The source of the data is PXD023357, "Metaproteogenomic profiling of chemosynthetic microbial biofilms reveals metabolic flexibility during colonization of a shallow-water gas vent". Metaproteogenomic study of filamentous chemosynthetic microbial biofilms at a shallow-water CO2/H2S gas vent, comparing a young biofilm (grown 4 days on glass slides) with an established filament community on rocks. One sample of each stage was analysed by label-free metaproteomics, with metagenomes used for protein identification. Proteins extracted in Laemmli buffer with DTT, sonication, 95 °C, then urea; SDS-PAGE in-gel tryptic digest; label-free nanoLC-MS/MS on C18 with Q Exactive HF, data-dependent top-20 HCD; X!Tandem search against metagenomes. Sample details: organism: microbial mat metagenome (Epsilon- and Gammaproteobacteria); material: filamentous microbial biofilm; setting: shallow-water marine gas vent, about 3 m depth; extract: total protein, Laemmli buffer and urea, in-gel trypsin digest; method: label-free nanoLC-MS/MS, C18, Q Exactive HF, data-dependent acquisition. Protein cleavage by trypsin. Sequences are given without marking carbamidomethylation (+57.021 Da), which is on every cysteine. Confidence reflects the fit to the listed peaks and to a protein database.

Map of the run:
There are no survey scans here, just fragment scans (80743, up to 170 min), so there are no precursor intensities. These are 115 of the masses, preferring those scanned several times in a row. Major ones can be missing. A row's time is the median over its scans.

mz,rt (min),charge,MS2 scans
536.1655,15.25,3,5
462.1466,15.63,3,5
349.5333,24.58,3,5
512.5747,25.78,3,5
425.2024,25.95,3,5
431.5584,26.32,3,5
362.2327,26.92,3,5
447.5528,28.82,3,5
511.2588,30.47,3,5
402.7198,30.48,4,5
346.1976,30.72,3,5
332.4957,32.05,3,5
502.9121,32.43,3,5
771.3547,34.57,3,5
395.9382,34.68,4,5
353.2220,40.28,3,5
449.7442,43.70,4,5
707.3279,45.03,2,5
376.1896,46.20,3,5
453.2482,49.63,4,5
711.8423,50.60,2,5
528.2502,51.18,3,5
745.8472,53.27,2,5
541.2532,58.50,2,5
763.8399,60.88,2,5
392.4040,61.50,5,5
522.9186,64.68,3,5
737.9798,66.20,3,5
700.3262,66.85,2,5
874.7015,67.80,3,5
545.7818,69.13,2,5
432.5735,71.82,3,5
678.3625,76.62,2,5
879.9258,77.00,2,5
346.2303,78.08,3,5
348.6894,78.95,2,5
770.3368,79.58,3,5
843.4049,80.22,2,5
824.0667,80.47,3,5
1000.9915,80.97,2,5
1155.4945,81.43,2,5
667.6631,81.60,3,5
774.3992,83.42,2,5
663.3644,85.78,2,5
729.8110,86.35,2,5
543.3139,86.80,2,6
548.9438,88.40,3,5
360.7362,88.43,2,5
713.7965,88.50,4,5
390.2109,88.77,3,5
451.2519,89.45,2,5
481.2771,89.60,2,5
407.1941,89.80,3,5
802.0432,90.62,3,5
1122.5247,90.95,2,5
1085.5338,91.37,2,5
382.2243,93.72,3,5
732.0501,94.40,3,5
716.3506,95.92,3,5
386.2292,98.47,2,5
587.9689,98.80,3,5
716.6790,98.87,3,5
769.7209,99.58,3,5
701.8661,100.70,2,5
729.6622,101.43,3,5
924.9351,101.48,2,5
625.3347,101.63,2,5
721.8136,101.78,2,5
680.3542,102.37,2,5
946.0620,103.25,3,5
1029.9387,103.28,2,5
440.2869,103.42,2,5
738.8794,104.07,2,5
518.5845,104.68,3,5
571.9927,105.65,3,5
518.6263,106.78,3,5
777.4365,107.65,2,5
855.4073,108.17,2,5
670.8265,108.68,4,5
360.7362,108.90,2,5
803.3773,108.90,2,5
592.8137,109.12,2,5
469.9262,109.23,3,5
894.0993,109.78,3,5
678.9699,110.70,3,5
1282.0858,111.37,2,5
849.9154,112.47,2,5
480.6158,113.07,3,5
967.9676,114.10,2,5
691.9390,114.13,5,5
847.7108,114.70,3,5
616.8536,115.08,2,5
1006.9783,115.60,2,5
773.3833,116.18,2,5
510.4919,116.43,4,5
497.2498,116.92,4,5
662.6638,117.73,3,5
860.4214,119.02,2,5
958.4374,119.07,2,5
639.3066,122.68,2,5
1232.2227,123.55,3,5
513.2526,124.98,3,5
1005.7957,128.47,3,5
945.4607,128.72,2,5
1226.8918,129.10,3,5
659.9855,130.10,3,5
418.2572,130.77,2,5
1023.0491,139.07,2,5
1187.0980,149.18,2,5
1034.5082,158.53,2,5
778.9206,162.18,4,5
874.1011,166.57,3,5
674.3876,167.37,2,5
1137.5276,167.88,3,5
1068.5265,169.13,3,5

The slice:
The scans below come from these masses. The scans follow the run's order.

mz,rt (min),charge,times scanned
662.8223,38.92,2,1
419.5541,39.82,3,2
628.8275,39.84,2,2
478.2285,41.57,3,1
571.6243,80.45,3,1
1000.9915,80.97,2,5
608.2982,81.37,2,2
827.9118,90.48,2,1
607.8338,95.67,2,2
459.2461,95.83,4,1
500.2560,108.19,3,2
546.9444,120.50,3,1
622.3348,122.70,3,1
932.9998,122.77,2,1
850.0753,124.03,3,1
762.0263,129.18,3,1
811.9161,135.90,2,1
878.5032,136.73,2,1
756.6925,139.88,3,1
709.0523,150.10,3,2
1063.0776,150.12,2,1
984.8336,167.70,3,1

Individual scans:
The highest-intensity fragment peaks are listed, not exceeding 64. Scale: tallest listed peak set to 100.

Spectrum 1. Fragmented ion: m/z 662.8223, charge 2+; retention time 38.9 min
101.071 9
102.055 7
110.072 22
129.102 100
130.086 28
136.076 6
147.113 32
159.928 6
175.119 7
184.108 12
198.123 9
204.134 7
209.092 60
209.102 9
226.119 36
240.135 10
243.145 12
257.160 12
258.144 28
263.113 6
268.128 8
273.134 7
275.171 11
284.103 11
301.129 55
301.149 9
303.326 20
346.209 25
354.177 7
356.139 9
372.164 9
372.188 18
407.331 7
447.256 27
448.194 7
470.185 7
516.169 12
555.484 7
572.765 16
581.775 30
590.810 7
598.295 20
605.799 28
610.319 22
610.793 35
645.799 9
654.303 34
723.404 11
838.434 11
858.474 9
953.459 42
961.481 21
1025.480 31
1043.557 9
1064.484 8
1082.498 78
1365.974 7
What each peak is:
147.113	y1+ +K
275.171	y2+ +Q
346.209	y3+ +A
447.256	y4+ +T
610.319	y5+ +Y
723.404	y6+ +L
838.434	y7+ +D
953.459	y8+ +D
1082.498	y9+ +E
605.799	y10++ +K
243.145	b2+ +NK
372.188	b3+ +E
129.102	y1-H2O+
130.086	y1-NH3+
257.160	y2-H2O+
258.144	y2-NH3+
1064.484	y9-H2O+
226.119	b2-NH3+
354.177	b3-H2O+
470.185	b4-NH3+
654.303	p-NH3++
301.149	int TAQ
101.071	Imm-Q
102.055	Imm-E
136.076	Imm-Y
Top hit: NKEDDLYTAQK
Estimated probability: 99%
Other contenders: none

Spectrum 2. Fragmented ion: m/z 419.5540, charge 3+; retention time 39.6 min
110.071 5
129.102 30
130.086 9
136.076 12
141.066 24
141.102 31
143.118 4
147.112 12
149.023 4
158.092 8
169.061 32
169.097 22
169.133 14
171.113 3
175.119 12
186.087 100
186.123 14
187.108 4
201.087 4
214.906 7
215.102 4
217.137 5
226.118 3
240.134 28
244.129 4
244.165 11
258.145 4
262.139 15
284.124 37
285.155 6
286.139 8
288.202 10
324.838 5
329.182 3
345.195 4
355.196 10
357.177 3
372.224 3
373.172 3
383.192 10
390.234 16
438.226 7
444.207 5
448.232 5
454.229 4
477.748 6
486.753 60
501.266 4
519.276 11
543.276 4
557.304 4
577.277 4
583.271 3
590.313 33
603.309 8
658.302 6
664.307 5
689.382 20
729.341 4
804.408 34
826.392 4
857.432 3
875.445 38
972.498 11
What each peak is:
147.112	y1+ +K
262.139	y2+ +D
390.234	y3+ +K
519.276	y4+ +E
590.313	y5+ +A
689.382	y6+ +V
345.195	y6++
804.408	y7+ +D
875.445	y8+ +A
438.226	y8++
972.498	y9+ +P
486.753	y9++
324.838	y9+++
186.087	b2+ +AN
285.155	b3+ +V
129.102	y1-H2O+
130.086	y1-NH3+
244.129	y2-H2O+
372.224	y3-H2O+
187.108	y3-NH3++
501.266	y4-H2O+
857.432	y8-H2O+
477.748	y9-H2O++
169.061	b2-NH3+
158.092	a2+
141.102	int PA-CO
143.118	int VA-CO
169.097	int PA
171.113	int VA
201.087	int AE
215.102	int DV
240.134	int EK-H2O
258.145	int EK
284.124	int PAD
286.139	int ADV
329.182	int AEK
357.177	int ADVA
373.172	int EKD
383.192	int VPAD
444.207	int AEKD
454.229	int PADVA
583.271	int PADVAE
Top hit: ANVPADVAEKDK
Estimated probability: 99%
Other contenders: none

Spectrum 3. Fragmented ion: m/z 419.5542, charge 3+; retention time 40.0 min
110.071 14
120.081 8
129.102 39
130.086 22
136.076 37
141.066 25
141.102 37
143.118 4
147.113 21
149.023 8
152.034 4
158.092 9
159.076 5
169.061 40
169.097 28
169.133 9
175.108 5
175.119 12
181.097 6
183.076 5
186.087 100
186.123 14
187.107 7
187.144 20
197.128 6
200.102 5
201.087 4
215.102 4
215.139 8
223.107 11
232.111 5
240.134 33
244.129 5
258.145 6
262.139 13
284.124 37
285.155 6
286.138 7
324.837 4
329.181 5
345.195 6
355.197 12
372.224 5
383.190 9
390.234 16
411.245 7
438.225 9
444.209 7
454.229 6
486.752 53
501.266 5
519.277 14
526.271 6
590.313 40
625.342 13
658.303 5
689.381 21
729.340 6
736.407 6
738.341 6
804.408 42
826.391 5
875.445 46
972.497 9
Same precursor as scan 2 and at about the same time. Shared peaks include that scan's y6+, y6++, y7+, y8+, y8++, y9+, y9++ and y9+++.
What each peak is:
147.113	y1+ +K
262.139	y2+ +D
390.234	y3+ +K
519.277	y4+ +E
590.313	y5+ +A
689.381	y6+ +V
345.195	y6++
804.408	y7+ +D
875.445	y8+ +A
438.225	y8++
972.497	y9+ +P
486.752	y9++
324.837	y9+++
186.087	b2+ +AN
285.155	b3+ +V
129.102	y1-H2O+
130.086	y1-NH3+
244.129	y2-H2O+
372.224	y3-H2O+
187.107	y3-NH3++
501.266	y4-H2O+
169.061	b2-NH3+
158.092	a2+
141.102	int PA-CO
169.097	int PA
169.133	int VP-CO
183.076	int AE-H2O
197.128	int VP
201.087	int AE
215.102	int DV
240.134	int EK-H2O
258.145	int EK
284.124	int PAD
286.138	int ADV
329.181	int AEK
383.190	int VPAD
444.209	int AEKD
454.229	int PADVA
Top hit: ANVPADVAEKDK
Estimated probability: 99%
Other contenders: none

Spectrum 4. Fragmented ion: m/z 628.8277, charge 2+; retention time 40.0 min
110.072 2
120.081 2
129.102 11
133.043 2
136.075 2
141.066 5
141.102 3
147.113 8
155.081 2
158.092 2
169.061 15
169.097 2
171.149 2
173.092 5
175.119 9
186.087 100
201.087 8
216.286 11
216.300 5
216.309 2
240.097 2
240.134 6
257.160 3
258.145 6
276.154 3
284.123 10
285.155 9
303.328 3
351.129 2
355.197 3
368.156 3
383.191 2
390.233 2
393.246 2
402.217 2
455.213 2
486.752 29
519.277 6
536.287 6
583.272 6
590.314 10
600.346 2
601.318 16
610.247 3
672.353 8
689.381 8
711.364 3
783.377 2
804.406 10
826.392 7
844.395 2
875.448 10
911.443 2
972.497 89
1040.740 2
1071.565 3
The same neutral mass as scan 3, at another charge and at about the same time. The peaks in common include that scan's y3+, y4+, y5+, y6+, y7+, y8+, y9+ and y9++.
What each peak is:
147.113	y1+ +K
390.233	y3+ +KD
519.277	y4+ +E
590.314	y5+ +A
689.381	y6+ +V
804.406	y7+ +D
875.448	y8+ +A
972.497	y9+ +P
486.752	y9++
1071.565	y10+ +V
536.287	y10++
186.087	b2+ +AN
285.155	b3+ +V
129.102	y1-H2O+
672.353	y6-NH3+
169.061	b2-NH3+
158.092	a2+
257.160	a3+
141.102	int PA-CO
169.097	int PA
173.092	int AE-CO
201.087	int AE
240.134	int EK-H2O
258.145	int EK
284.123	int PAD
383.191	int VPAD
583.272	int PADVAE
Top hit: ANVPADVAEKDK
Estimated probability: 99%
Other contenders: none

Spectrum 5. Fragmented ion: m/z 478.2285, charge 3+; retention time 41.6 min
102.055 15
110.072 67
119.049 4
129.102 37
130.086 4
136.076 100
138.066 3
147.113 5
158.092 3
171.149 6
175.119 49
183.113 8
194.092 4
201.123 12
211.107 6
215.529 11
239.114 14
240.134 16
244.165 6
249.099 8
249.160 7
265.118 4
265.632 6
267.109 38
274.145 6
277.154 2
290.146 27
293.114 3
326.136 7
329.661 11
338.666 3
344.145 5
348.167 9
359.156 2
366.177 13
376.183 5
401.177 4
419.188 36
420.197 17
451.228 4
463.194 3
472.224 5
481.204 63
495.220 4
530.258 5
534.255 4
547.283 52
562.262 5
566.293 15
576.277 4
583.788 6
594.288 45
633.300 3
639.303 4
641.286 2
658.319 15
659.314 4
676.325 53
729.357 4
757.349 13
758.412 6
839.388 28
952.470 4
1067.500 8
What each peak is:
175.119	y1+ +R
290.146	y2+ +D
419.188	y3+ +E
547.283	y4+ +K
274.145	y4++
676.325	y5+ +E
338.666	y5++
839.388	y6+ +Y
420.197	y6++
952.470	y7+ +L
1067.500	y8+ +D
534.255	y8++
583.788	y9++ +V
267.109	b2+ +HE
366.177	b3+ +V
481.204	b4+ +D
594.288	b5+ +L
757.349	b6+ +Y
158.092	y1-NH3+
401.177	y3-H2O+
530.258	y4-NH3+
265.632	y4-NH3++
658.319	y5-H2O+
329.661	y5-H2O++
639.303	y10-H2O++
249.099	b2-H2O+
348.167	b3-H2O+
463.194	b4-H2O+
576.277	b5-H2O+
239.114	a2+
566.293	a5+
729.357	a6+
472.224	p-H2O+++
249.160	int LY-CO
265.118	int YE-CO
277.154	int LY
293.114	int YE
326.136	int EVD-H2O
344.145	int EVD
102.055	Imm-E
110.072	Imm-H
136.076	Imm-Y
Top hit: HEVDLYEKEDR
Estimated probability: 99%
Other contenders: none

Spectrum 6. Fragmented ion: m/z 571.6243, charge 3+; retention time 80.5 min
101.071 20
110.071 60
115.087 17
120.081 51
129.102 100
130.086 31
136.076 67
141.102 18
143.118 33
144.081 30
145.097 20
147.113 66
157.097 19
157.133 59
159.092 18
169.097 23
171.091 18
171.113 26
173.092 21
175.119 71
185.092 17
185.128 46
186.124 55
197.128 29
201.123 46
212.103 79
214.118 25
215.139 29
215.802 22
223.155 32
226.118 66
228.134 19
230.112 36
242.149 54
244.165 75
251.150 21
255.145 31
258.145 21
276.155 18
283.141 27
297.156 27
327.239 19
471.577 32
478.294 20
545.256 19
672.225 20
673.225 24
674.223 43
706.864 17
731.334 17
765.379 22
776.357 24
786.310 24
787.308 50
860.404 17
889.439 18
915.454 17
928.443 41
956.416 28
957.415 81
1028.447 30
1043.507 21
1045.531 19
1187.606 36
What each peak is:
147.113	y1+ +K
276.155	y2+ +E
776.357	y6+
889.439	y7+ +I
1045.531	y9+ +GV
1187.606	y11+ +AA
706.864	y13++ +PQ
230.112	b3+ +GAT
129.102	y1-H2O+
130.086	y1-NH3+
258.145	y2-H2O+
212.103	b3-H2O+
283.141	b4-H2O+
101.071	a2+
228.134	int AGV
297.156	int APQ
110.071	Imm-H
120.081	Imm-F
Top hit: GATAPQAAGVIHTDFEK
Estimated probability: 98%
Other contenders: none

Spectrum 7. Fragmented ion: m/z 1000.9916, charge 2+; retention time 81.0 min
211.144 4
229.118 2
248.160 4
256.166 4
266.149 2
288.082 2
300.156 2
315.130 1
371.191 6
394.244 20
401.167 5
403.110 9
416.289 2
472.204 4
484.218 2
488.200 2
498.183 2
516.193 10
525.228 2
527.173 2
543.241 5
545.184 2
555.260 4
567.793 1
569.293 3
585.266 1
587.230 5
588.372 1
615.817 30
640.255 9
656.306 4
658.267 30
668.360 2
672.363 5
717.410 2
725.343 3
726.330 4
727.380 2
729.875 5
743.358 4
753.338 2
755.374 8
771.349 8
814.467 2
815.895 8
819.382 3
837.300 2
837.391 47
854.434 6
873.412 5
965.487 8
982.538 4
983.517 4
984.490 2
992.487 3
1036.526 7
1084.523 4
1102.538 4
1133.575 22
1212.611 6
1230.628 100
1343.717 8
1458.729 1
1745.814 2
What each peak is:
248.160	y2+ +TK
555.260	y4+ +CF
837.391	y7+ +PGQ
965.487	y8+ +K
1036.526	y9+ +A
1133.575	y10+ +P
1230.628	y11+ +P
615.817	y11++
1343.717	y12+ +L
672.363	y12++
1458.729	y13+ +D
729.875	y13++
815.895	y15++ +GD
1745.814	y16+ +D
873.412	y16++
256.166	b3+ +AAI
371.191	b4+ +D
543.241	b6+ +GD
658.267	b7+ +D
771.349	b8+ +L
819.382	y7-H2O+
1212.611	y11-H2O+
525.228	b6-H2O+
640.255	b7-H2O+
753.338	b8-H2O+
743.358	a8+
992.487	p-NH3++
211.144	int LP
229.118	int ID
266.149	int PPA
288.082	int DGD
300.156	int AID
394.244	int PPAK
401.167	int IDGD
403.110	int DGDD
Top hit: AAIDGDDLPPAKPGQCFTK
Estimated probability: 99%
Other contenders: none

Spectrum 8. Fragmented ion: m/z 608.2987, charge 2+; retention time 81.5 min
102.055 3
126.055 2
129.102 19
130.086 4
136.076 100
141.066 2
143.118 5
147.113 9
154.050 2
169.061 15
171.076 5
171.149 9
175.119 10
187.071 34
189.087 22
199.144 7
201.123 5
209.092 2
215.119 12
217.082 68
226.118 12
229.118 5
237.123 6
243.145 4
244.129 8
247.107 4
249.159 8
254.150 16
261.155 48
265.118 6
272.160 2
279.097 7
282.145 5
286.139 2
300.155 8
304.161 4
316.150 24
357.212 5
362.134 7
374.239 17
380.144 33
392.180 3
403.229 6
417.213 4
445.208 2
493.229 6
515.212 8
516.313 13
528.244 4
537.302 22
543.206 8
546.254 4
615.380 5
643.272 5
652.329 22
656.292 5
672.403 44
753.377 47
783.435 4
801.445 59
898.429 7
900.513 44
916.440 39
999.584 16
What each peak is:
147.113	y1+ +K
261.155	y2+ +N
374.239	y3+ +I
537.302	y4+ +Y
652.329	y5+ +D
753.377	y6+ +T
916.440	y7+ +Y
187.071	b2+ +EG
300.155	b3+ +I
129.102	y1-H2O+
130.086	y1-NH3+
243.145	y2-H2O+
244.129	y2-NH3+
357.212	y3-NH3+
898.429	y7-H2O+
169.061	b2-H2O+
282.145	b3-H2O+
445.208	b4-H2O+
546.254	b5-H2O+
102.055	a1+
272.160	a3+
189.087	int TD-CO
217.082	int TD
237.123	int YT-CO
247.107	int YT-H2O
265.118	int YT
279.097	int DY
362.134	int YTD-H2O
380.144	int YTD
392.180	int DYI
493.229	int IYTD
543.206	int YTDY
136.076	Imm-Y
Top hit: EGIYTDYINK
Estimated probability: 99%
Other contenders: none

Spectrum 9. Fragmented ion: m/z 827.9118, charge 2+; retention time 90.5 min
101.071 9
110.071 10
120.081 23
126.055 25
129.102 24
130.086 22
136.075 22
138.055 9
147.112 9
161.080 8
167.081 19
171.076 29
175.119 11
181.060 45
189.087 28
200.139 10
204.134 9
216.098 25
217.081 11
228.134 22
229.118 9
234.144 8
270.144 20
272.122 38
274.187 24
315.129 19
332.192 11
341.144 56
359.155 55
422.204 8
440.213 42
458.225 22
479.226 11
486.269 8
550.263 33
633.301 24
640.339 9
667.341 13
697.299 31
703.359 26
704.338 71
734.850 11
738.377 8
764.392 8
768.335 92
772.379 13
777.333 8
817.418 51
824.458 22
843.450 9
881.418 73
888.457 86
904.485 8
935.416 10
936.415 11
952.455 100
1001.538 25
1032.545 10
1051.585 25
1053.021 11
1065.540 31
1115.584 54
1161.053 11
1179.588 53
What each peak is:
147.112	y1+ +K
204.134	y2+ +G
332.192	y3+ +Q
479.226	y4+ +M(ox)
550.263	y5+ +A
697.299	y6+ +M(ox)
768.335	y7+ +A
881.418	y8+ +I
952.455	y9+ +A
1065.540	y10+ +L
1179.588	y11+ +N
189.087	b2+ +ST
703.359	b7+
129.102	y1-H2O+
130.086	y1-NH3+
486.269	y5-CH4SO+
633.301	y6-CH4SO+
704.338	y7-CH4SO+
817.418	y8-CH4SO+
888.457	y9-CH4SO+
1001.538	y10-CH4SO+
1115.584	y11-CH4SO+
171.076	b2-H2O+
272.122	b3-H2O+
359.155	b4-H2O+
458.225	b5-H2O+
200.139	int NL-CO
228.134	int NL
101.071	Imm-Q
Top hit: STTSVNLAIAM(ox)AM(ox)QGK
Estimated probability: 99%
Other contenders: none

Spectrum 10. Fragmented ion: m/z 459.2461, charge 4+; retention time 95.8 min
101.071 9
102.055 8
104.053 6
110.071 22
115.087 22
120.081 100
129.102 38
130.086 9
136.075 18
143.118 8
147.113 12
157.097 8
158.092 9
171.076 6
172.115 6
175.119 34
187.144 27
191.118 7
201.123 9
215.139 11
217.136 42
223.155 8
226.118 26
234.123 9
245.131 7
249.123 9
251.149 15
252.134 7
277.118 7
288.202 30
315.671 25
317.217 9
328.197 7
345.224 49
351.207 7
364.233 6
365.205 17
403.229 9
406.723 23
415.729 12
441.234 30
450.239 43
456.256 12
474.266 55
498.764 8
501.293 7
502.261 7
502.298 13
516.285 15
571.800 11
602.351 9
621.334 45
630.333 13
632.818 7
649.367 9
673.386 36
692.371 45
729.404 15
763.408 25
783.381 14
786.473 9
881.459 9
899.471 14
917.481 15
What each peak is:
175.119	y1+ +R
288.202	y2+ +L
345.224	y3+ +G
474.266	y4+ +E
621.334	y5+ +F
692.371	y6+ +A
251.149	b2+ +HL
364.233	b3+ +I
501.293	b4+ +H
630.333	b5+ +E
315.671	b5++
729.404	b6+ +V
365.205	b6++
415.729	b7++ +T
917.481	b8+ +S
571.800	b10++ +PQ
158.092	y1-NH3+
328.197	y3-NH3+
456.256	y4-H2O+
406.723	b7-H2O++
899.471	b8-H2O+
450.239	b8-H2O++
498.764	b9-H2O++
223.155	a2+
201.123	int VT
226.118	int PQ
249.123	int FE-CO
277.118	int FE
101.071	Imm-Q
102.055	Imm-E
110.071	Imm-H
120.081	Imm-F
Top hit: HLIHEVTSPQAFEGLR
Estimated probability: 99%
Other contenders: none

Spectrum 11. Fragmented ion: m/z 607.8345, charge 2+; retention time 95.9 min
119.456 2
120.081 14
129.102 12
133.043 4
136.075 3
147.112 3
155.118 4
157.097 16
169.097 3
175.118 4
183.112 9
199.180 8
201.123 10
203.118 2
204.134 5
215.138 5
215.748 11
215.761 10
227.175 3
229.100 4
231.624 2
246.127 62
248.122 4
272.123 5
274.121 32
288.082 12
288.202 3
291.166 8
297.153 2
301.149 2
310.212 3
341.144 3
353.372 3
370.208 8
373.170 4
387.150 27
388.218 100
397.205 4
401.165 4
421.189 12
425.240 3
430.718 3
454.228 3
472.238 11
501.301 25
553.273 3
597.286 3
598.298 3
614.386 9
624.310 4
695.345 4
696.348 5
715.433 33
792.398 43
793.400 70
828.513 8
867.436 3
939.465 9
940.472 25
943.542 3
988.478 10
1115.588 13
What each peak is:
147.112	y1+ +K
204.134	y2+ +G
291.166	y3+ +S
388.218	y4+ +P
501.301	y5+ +L
614.386	y6+ +I
715.433	y7+ +T
828.513	y8+ +I
943.542	y9+ +D
1115.588	y11+ +GD
157.097	b2+ +VG
272.123	b3+ +D
387.150	b4+ +D
370.208	y4-H2O+
696.348	b7-H2O+
129.102	a2+
288.082	int GDD
401.165	int GDDI
Top hit: VGDDITILPSGK
Estimated probability: 99%
Other contenders: none
Likely co-fragmented peptide: CLFPAAGYGTR (2+), giving y1+ 175.118, b2+ 274.121, b3+ 421.189, y5+ 553.273, y6+ 624.310, y7+ 695.345, y8+ 792.398, y9+ 939.465

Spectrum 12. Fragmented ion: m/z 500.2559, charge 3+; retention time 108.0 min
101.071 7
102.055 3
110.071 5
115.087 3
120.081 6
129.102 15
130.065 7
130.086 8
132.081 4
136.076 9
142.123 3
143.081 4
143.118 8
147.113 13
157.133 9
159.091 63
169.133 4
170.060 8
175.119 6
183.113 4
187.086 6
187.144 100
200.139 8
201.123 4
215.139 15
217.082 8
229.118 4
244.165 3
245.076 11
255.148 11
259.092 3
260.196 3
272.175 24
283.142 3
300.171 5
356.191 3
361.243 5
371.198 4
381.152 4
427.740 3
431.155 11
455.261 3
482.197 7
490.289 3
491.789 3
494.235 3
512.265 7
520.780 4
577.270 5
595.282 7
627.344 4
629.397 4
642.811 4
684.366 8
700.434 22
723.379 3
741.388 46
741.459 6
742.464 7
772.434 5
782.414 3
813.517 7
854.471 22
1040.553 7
What each peak is:
147.113	y1+ +K
260.196	y2+ +L
361.243	y3+ +T
490.289	y4+ +E
627.344	y5+ +H
684.366	y6+ +G
741.388	y7+ +G
371.198	y7++
854.471	y8+ +L
427.740	y8++
1040.553	y9+ +W
520.780	y9++
642.811	y11++ +DE
215.139	b2+ +TL
129.102	y1-H2O+
130.086	y1-NH3+
723.379	y7-H2O+
512.265	y9-NH3++
187.144	a2+
201.123	int LD-CO
217.082	int DE-CO
229.118	int LD
245.076	int DE
272.175	int WL-CO
300.171	int WL
381.152	int GGHE
431.155	int DEW
102.055	Imm-E
110.071	Imm-H
159.091	Imm-W
Top hit: TLDEWLGGHETLK
Estimated probability: 99%
Other contenders: none

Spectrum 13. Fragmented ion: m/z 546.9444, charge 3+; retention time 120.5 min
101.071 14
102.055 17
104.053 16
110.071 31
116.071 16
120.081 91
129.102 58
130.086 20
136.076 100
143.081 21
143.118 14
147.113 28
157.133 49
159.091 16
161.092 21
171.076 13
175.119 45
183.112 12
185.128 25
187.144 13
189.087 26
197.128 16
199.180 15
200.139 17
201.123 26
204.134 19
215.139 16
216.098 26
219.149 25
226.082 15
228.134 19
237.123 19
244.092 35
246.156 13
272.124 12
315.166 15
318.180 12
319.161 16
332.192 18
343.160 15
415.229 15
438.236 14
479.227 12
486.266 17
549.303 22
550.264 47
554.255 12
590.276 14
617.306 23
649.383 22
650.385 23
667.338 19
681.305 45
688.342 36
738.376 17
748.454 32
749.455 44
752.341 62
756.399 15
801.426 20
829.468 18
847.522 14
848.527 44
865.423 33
Against scan 9, this peptide measures about 16.00 Da lighter. Shared peaks include that scan's b2+, y1+, y2+, y3+, y4+ and y5+. Shifted by that mass: scan 9's y6+ to 681.305, y7+ to 752.341, y8+ to 865.423.
What each peak is:
147.113	y1+ +K
204.134	y2+ +G
332.192	y3+ +Q
479.227	y4+ +M(ox)
550.264	y5+ +A
681.305	y6+ +M
752.341	y7+ +A
865.423	y8+ +I
189.087	b2+ +ST
590.276	b6+
129.102	y1-H2O+
130.086	y1-NH3+
315.166	y3-NH3+
415.229	y4-CH4SO+
486.266	y5-CH4SO+
617.306	y6-CH4SO+
688.342	y7-CH4SO+
801.426	y8-CH4SO+
171.076	b2-H2O+
272.124	b3-H2O+
161.092	a2+
101.071	Imm-Q
104.053	Imm-M
Top hit: STTSVNLAIAMAM(ox)QGK
Estimated probability: 99%
Other contenders: none

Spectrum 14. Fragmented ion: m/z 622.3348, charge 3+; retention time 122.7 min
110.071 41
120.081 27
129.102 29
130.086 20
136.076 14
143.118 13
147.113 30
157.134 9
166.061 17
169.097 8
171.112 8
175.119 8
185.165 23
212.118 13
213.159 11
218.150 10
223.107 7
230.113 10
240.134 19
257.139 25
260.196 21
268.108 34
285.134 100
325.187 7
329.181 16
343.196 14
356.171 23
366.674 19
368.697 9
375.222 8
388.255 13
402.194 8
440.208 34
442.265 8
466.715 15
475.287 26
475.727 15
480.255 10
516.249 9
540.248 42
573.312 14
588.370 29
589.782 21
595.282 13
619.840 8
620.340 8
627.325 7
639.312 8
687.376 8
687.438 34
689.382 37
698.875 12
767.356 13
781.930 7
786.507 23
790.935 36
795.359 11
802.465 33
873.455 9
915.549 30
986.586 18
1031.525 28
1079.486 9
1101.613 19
What each peak is:
147.113	y1+ +K
260.196	y2+ +L
388.255	y4+ +GA
475.287	y5+ +S
588.370	y6+ +L
687.438	y7+ +V
786.507	y8+ +V
915.549	y9+ +E
986.586	y10+ +A
1101.613	y11+ +D
619.840	y12++ +H
698.875	y14++ +TG
790.935	y16++ +AL
573.312	y17+++ +H
285.134	b2+ +FH
356.171	b3+ +A
627.325	b6+ +LTG
440.208	b8++ +HD
475.727	b9++ +A
1079.486	b10+ +E
540.248	b10++
589.782	b11++ +V
639.312	b12++ +V
129.102	y1-H2O+
130.086	y1-NH3+
781.930	y16-H2O++
257.139	a2+
185.165	int VL-CO
213.159	int VL
329.181	int LSGA
343.196	int ALTG
110.071	Imm-H
120.081	Imm-F
620.340	y12++ iso1
Top hit: FHALTGHDAEVVLSGALK
Estimated probability: 99%
Other contenders: none

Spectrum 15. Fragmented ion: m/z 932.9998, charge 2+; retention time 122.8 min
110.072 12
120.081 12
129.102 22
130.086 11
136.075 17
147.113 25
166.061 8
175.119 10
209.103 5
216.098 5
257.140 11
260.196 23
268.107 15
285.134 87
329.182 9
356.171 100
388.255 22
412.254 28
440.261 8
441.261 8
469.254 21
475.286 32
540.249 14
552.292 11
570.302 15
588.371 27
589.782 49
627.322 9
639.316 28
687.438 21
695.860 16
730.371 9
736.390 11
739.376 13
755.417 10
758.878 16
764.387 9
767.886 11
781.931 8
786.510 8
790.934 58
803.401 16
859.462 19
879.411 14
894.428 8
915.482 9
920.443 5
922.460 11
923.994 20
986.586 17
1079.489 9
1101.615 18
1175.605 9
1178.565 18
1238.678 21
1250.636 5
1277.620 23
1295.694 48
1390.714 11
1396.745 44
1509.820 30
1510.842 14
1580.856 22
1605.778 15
Same neutral mass as scan 14, in a different charge state and at about the same time. Recurring here: scan 14's y4+, y5+, y6+, y7+, y8+, y10+, y11+ and y16++.
What each peak is:
147.113	y1+ +K
260.196	y2+ +L
388.255	y4+ +GA
475.286	y5+ +S
588.371	y6+ +L
687.438	y7+ +V
786.510	y8+ +V
986.586	y10+ +AE
1101.615	y11+ +D
1238.678	y12+ +H
1295.694	y13+ +G
1396.745	y14+ +T
1509.820	y15+ +L
755.417	y15++
1580.856	y16+ +A
790.934	y16++
859.462	y17++ +H
285.134	b2+ +FH
356.171	b3+ +A
469.254	b4+ +L
570.302	b5+ +T
627.322	b6+ +G
764.387	b7+ +H
879.411	b8+ +D
1079.489	b10+ +AE
540.249	b10++
1178.565	b11+ +V
589.782	b11++
1277.620	b12+ +V
639.316	b12++
1390.714	b13+ +L
695.860	b13++
739.376	b14++ +S
767.886	b15++ +G
803.401	b16++ +A
129.102	y1-H2O+
130.086	y1-NH3+
781.931	y16-H2O++
552.292	b5-H2O+
730.371	b14-H2O++
758.878	b15-H2O++
257.140	a2+
441.261	a4+
736.390	a7+
923.994	p-H2O++
209.103	int HA
216.098	int SGA
329.182	int LSGA
110.072	Imm-H
120.081	Imm-F
Top hit: FHALTGHDAEVVLSGALK
Estimated probability: 99%
Other contenders: none

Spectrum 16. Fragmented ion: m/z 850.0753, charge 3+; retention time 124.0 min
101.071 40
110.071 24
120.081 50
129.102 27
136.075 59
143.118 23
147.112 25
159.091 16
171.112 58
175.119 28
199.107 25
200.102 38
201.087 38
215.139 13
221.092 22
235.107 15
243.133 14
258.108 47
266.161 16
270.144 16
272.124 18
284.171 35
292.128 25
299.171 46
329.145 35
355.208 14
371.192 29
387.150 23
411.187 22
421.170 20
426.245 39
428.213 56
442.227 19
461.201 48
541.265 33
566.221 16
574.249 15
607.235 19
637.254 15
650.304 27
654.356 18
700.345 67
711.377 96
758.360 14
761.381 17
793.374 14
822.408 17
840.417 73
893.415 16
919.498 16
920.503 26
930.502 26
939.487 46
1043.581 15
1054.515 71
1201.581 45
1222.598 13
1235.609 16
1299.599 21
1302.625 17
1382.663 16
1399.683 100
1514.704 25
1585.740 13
What each peak is:
147.112	y1+ +K
284.171	y2+ +H
355.208	y3+ +A
426.245	y4+ +A
654.356	y6+ +ID
711.377	y7+ +G
840.417	y8+ +E
939.487	y9+ +V
1054.515	y10+ +D
1201.581	y11+ +F
1302.625	y12+ +T
1399.683	y13+ +P
700.345	y13++
1514.704	y14+ +D
1585.740	y15+ +A
793.374	y15++
893.415	y17++ +AE
129.102	y1-H2O+
266.161	y2-H2O+
822.408	y8-H2O+
1382.663	y13-NH3+
143.118	int LG-CO
171.112	int LG
199.107	int PT
200.102	int AQ
201.087	int AE
215.139	int EL-CO
221.092	int GY
235.107	int YA
243.133	int EL
258.108	int QE
272.124	int AEA
292.128	int GYA
329.145	int AQE
371.192	int QEL
387.150	int AEAD
421.170	int GYAE
428.213	int QELG
442.227	int AQEL
461.201	int DPTF
101.071	Imm-Q
110.071	Imm-H
120.081	Imm-F
136.075	Imm-Y
Top hit: TAQELGYAEADPTFDVEGIDAAHK
Estimated probability: 90%
Other contenders: none

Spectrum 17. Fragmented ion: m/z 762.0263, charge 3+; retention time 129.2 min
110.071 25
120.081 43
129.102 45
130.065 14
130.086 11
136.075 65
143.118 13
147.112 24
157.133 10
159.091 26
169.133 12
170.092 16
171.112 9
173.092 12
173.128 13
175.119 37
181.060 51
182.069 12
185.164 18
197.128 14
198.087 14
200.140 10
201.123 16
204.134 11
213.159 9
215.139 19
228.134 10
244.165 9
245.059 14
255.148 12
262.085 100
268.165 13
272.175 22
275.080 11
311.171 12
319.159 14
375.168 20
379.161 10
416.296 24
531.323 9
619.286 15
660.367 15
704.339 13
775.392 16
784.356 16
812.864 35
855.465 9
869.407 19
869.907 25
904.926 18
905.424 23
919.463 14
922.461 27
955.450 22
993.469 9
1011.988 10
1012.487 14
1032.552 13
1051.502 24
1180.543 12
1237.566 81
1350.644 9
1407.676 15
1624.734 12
What each peak is:
175.119	y1+ +R
416.296	y3+ +KL
531.323	y4+ +D
660.367	y5+ +E
775.392	y6+ +D
922.461	y7+ +F
1051.502	y8+ +E
1180.543	y9+ +E
1237.566	y10+ +G
619.286	y10++
1350.644	y11+ +I
1407.676	y12+ +G
704.339	y12++
784.356	y13++ +C
1624.734	y14+ +G
812.864	y14++
869.407	y15++ +L
904.926	y16++ +A
955.450	y17++ +T
1011.988	y18++ +I
262.085	b2+ +NM(ox)
375.168	b3+ +I
200.140	y3-NH3++
198.087	b2-CH4SO+
245.059	b2-NH3+
311.171	b3-CH4SO+
143.118	int LG-CO
171.112	int LG
173.092	int TA
197.128	int IT-H2O
215.139	int IT
228.134	int GIG
275.080	int GCG
120.081	Imm-F
869.907	y15++ iso1
905.424	y16++ iso1
1012.487	y18++ iso1
Top hit: NM(ox)ITALGCGIGEEFDEDKLR
Estimated probability: 99%
Other contenders: none

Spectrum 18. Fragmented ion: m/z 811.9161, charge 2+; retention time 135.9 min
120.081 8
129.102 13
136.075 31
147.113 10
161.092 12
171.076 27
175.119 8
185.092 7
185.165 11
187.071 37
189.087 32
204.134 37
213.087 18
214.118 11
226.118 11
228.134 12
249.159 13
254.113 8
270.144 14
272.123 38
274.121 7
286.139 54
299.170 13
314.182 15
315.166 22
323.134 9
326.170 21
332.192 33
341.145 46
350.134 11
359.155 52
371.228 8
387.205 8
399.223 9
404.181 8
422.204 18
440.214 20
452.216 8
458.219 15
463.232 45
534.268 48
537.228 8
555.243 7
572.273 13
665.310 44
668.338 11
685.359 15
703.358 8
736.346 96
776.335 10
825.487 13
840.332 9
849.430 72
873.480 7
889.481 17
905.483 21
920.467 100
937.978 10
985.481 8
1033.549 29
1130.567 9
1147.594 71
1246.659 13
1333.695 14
Against scan 13, the neutral mass is about 15.99 Da lighter. Shared peaks include scan 13's b2+, y1+, y2+ and y3+. Shifted by that mass: scan 13's y4+ to 463.232, y5+ to 534.268, y6+ to 665.310, y7+ to 736.346, y8+ to 849.430.
What each peak is:
147.113	y1+ +K
204.134	y2+ +G
332.192	y3+ +Q
463.232	y4+ +M
534.268	y5+ +A
665.310	y6+ +M
736.346	y7+ +A
849.430	y8+ +I
920.467	y9+ +A
1033.549	y10+ +L
1147.594	y11+ +N
1246.659	y12+ +V
1333.695	y13+ +S
189.087	b2+ +ST
703.358	b7+
129.102	y1-H2O+
314.182	y3-H2O+
315.166	y3-NH3+
1130.567	y11-NH3+
171.076	b2-H2O+
272.123	b3-H2O+
359.155	b4-H2O+
458.219	b5-H2O+
161.092	a2+
214.118	int VN
228.134	int NL
274.121	int AMA
299.170	int NLA
387.205	int AIAM
Top hit: STTSVNLAIAMAMQGK
Estimated probability: 99%
Other contenders: none

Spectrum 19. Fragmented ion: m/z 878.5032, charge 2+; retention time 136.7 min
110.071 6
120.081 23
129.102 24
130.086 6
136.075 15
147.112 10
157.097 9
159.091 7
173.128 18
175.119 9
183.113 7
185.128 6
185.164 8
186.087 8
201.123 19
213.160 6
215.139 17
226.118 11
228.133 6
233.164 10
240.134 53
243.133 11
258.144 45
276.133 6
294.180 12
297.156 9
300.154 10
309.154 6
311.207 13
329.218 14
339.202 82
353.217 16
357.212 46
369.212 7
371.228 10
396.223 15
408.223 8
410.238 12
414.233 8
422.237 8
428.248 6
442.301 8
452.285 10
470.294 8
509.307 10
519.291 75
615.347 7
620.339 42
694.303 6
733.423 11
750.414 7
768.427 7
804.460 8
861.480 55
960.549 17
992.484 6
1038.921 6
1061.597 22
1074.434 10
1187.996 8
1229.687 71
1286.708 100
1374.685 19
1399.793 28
What each peak is:
147.112	y1+ +K
294.180	y2+ +F
422.237	y4+ +GA
519.291	y5+ +P
620.339	y6+ +T
733.423	y7+ +I
804.460	y8+ +A
861.480	y9+ +G
960.549	y10+ +V
1061.597	y11+ +T
1229.687	y13+ +PA
615.347	y13++
1286.708	y14+ +G
1399.793	y15+ +I
157.097	b2+ +GV
258.144	b3+ +T
357.212	b4+ +V
470.294	b5+ +I
130.086	y1-NH3+
240.134	b3-H2O+
339.202	b4-H2O+
452.285	b5-H2O+
509.307	b6-H2O+
129.102	a2+
329.218	a4+
442.301	a5+
173.128	int VT-CO
183.113	int VT-H2O
185.128	int AI
185.164	int VI-CO
201.123	int VT
213.160	int VI
215.139	int IT
226.118	int GPA
228.133	int VGA
276.133	int GAF
369.212	int PATV
371.228	int TVIG
120.081	Imm-F
Top hit: GVTVIGPATVGAITPGAFK
Estimated probability: 99%
Other contenders: none

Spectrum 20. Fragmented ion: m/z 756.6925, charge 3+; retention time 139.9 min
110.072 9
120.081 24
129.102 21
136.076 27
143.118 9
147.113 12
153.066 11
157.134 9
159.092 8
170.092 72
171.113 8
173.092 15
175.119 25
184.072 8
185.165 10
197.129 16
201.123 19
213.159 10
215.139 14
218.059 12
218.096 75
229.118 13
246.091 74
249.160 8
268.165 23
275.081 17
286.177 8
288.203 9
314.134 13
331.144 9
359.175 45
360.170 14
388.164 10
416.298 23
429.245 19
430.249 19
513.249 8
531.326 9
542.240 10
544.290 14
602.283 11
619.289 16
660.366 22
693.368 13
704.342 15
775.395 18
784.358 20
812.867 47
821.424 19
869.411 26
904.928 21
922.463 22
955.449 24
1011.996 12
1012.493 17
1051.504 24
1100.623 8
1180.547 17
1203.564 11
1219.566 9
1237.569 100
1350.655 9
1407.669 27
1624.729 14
Relative to scan 17, the neutral mass is about 16.00 Da lighter. Shared peaks include that scan's y12++, y13++, y14+, y14++, y15++, y16++, y17++ and y18++. Shifted by that mass: scan 17's b2+ to 246.091, b3+ to 359.175.
What each peak is:
175.119	y1+ +R
288.203	y2+ +L
416.298	y3+ +K
531.326	y4+ +D
660.366	y5+ +E
775.395	y6+ +D
922.463	y7+ +F
1051.504	y8+ +E
1180.547	y9+ +E
1237.569	y10+ +G
619.289	y10++
1350.655	y11+ +I
1407.669	y12+ +G
704.342	y12++
784.358	y13++ +C
1624.729	y14+ +G
812.867	y14++
869.411	y15++ +L
904.928	y16++ +A
955.449	y17++ +T
1011.996	y18++ +I
246.091	b2+ +NM
359.175	b3+ +I
1219.566	y10-H2O+
513.249	b5-H2O+
218.096	a2+
143.118	int LG-CO
171.113	int LG
173.092	int TA
197.129	int IT-H2O
215.139	int IT
218.059	int GC
268.165	int ITA-H2O
275.081	int GCG
286.177	int ITA
331.144	int LGC
388.164	int LGCG
120.081	Imm-F
1012.493	y18++ iso1
Top hit: NMITALGCGIGEEFDEDKLR
Estimated probability: 99%
Other contenders: none

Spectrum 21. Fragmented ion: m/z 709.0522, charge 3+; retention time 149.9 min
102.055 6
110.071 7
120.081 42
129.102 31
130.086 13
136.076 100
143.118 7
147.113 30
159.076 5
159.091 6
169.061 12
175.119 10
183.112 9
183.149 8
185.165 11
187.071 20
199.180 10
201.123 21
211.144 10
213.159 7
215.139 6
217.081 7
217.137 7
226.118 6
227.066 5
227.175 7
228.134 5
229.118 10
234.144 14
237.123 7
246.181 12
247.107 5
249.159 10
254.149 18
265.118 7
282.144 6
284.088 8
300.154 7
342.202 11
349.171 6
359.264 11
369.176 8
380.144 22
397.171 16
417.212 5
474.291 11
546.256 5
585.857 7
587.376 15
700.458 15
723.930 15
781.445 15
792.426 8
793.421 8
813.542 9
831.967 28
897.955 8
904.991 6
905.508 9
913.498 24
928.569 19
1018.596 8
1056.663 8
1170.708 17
Relative to scan 8, the neutral mass is about 909.55 Da heavier. Recurring here: scan 8's b2+, b3+ and y1+. Moved by the same mass: that scan's y2+ to 1170.708 (y10+ here).
What each peak is:
147.113	y1+ +K
246.181	y2+ +V
359.264	y3+ +I
474.291	y4+ +D
587.376	y5+ +L
700.458	y6+ +L
813.542	y7+ +L
928.569	y8+ +D
1056.663	y9+ +K
1170.708	y10+ +N
585.857	y10++
723.930	y12++ +YI
781.445	y13++ +D
831.967	y14++ +T
913.498	y15++ +Y
187.071	b2+ +EG
300.154	b3+ +I
129.102	y1-H2O+
130.086	y1-NH3+
904.991	y15-NH3++
169.061	b2-H2O+
282.144	b3-H2O+
546.256	b5-H2O+
102.055	a1+
159.076	a2+
185.165	int IV-CO
199.180	int LL-CO
201.123	int DL-CO
213.159	int IV
217.081	int TD
227.175	int LL
228.134	int IN
229.118	int DL
237.123	int YT-CO
247.107	int YT-H2O
265.118	int YT
342.202	int DLL
380.144	int YTD
136.076	Imm-Y
Top hit: EGIYTDYINKDLLLDIVK
Estimated probability: 99%
Other contenders: none

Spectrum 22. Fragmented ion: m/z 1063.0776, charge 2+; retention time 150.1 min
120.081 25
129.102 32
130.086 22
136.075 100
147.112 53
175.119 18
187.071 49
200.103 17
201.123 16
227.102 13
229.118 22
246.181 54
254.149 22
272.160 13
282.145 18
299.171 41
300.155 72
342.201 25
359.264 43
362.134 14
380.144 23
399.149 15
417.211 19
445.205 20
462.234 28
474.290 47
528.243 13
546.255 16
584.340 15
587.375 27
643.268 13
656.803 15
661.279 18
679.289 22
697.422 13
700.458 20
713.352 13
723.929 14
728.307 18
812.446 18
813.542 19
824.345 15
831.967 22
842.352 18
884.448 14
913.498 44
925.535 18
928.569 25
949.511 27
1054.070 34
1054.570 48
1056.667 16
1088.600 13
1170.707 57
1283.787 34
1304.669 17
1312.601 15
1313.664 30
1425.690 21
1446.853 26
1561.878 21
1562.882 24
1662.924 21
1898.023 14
The same neutral mass as scan 21, at another charge and at about the same time. Shared peaks include that scan's y6+, y7+, y8+, y9+, y10+, y12++, y14++ and y15++.
What each peak is:
147.112	y1+ +K
246.181	y2+ +V
359.264	y3+ +I
474.290	y4+ +D
587.375	y5+ +L
700.458	y6+ +L
813.542	y7+ +L
928.569	y8+ +D
1056.667	y9+ +K
1170.707	y10+ +N
1283.787	y11+ +I
1446.853	y12+ +Y
723.929	y12++
1561.878	y13+ +D
1662.924	y14+ +T
831.967	y14++
913.498	y15++ +Y
187.071	b2+ +EG
300.155	b3+ +I
679.289	b6+ +YTD
842.352	b7+ +Y
1312.601	b11+
656.803	b11++
1425.690	b12+ +L
713.352	b12++
129.102	y1-H2O+
130.086	y1-NH3+
282.145	b3-H2O+
445.205	b4-H2O+
546.255	b5-H2O+
661.279	b6-H2O+
824.345	b7-H2O+
272.160	a3+
1054.070	p-H2O++
201.123	int DL-CO
229.118	int DL
342.201	int DLL
362.134	int YTD-H2O
380.144	int YTD
136.075	Imm-Y
1054.570	p-H2O++ iso1
1562.882	y13+ iso1
Top hit: EGIYTDYINKDLLLDIVK
Estimated probability: 99%
Other contenders: none

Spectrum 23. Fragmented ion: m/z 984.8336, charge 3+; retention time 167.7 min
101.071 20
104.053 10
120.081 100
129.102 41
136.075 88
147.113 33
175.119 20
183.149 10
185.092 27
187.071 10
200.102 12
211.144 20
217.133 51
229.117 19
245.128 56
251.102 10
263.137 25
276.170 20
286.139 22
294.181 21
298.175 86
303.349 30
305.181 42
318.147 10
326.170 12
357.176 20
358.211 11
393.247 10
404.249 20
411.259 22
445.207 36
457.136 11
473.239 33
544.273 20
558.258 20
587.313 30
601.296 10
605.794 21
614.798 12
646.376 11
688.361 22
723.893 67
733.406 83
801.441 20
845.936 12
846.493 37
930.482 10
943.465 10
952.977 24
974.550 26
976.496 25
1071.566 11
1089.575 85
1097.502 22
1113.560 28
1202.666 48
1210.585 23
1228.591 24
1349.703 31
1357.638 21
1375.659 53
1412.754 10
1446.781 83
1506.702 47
What each peak is:
147.113	y1+ +K
305.181	y3+ +GT
404.249	y4+ +V
646.376	y6+ +EL
733.406	y7+ +S
846.493	y8+ +I
974.550	y9+ +Q
1089.575	y10+ +D
1202.666	y11+ +I
1446.781	y13+ +PF
723.893	y13++
187.071	b2+ +EG
286.139	b3+ +V
558.258	b10++
1228.591	b11+ +L
614.798	b11++
1375.659	b12+ +F
1506.702	b13+ +M
129.102	y1-H2O+
1071.566	y10-H2O+
1097.502	b10-H2O+
1210.585	b11-H2O+
605.794	b11-H2O++
217.133	int PF-CO
229.117	int ID
245.128	int PF
357.176	int IDQ
358.211	int PFI
473.239	int PFID
601.296	int PFIDQ
101.071	Imm-Q
104.053	Imm-M
120.081	Imm-F
136.075	Imm-Y
Top hit: EGVLNNYHSTLFMPFIDQISELVGTK
Estimated probability: 99%
Other contenders: none

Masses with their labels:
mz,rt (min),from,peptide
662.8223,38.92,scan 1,NKEDDLYTAQK
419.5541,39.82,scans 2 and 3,ANVPADVAEKDK
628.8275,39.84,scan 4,ANVPADVAEKDK
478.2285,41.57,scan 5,HEVDLYEKEDR
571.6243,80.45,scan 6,GATAPQAAGVIHTDFEK
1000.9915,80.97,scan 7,AAIDGDDLPPAKPGQCFTK
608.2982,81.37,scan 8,EGIYTDYINK
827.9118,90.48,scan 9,STTSVNLAIAM(ox)AM(ox)QGK
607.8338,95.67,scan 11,VGDDITILPSGK
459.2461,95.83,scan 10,HLIHEVTSPQAFEGLR
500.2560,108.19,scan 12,TLDEWLGGHETLK
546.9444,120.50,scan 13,STTSVNLAIAMAM(ox)QGK
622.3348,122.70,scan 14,FHALTGHDAEVVLSGALK
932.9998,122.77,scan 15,FHALTGHDAEVVLSGALK
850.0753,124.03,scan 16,TAQELGYAEADPTFDVEGIDAAHK
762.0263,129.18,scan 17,NM(ox)ITALGCGIGEEFDEDKLR
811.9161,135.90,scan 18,STTSVNLAIAMAMQGK
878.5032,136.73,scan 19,GVTVIGPATVGAITPGAFK
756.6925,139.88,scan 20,NMITALGCGIGEEFDEDKLR
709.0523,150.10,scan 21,EGIYTDYINKDLLLDIVK
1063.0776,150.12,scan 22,EGIYTDYINKDLLLDIVK
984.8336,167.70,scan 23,EGVLNNYHSTLFMPFIDQISELVGTK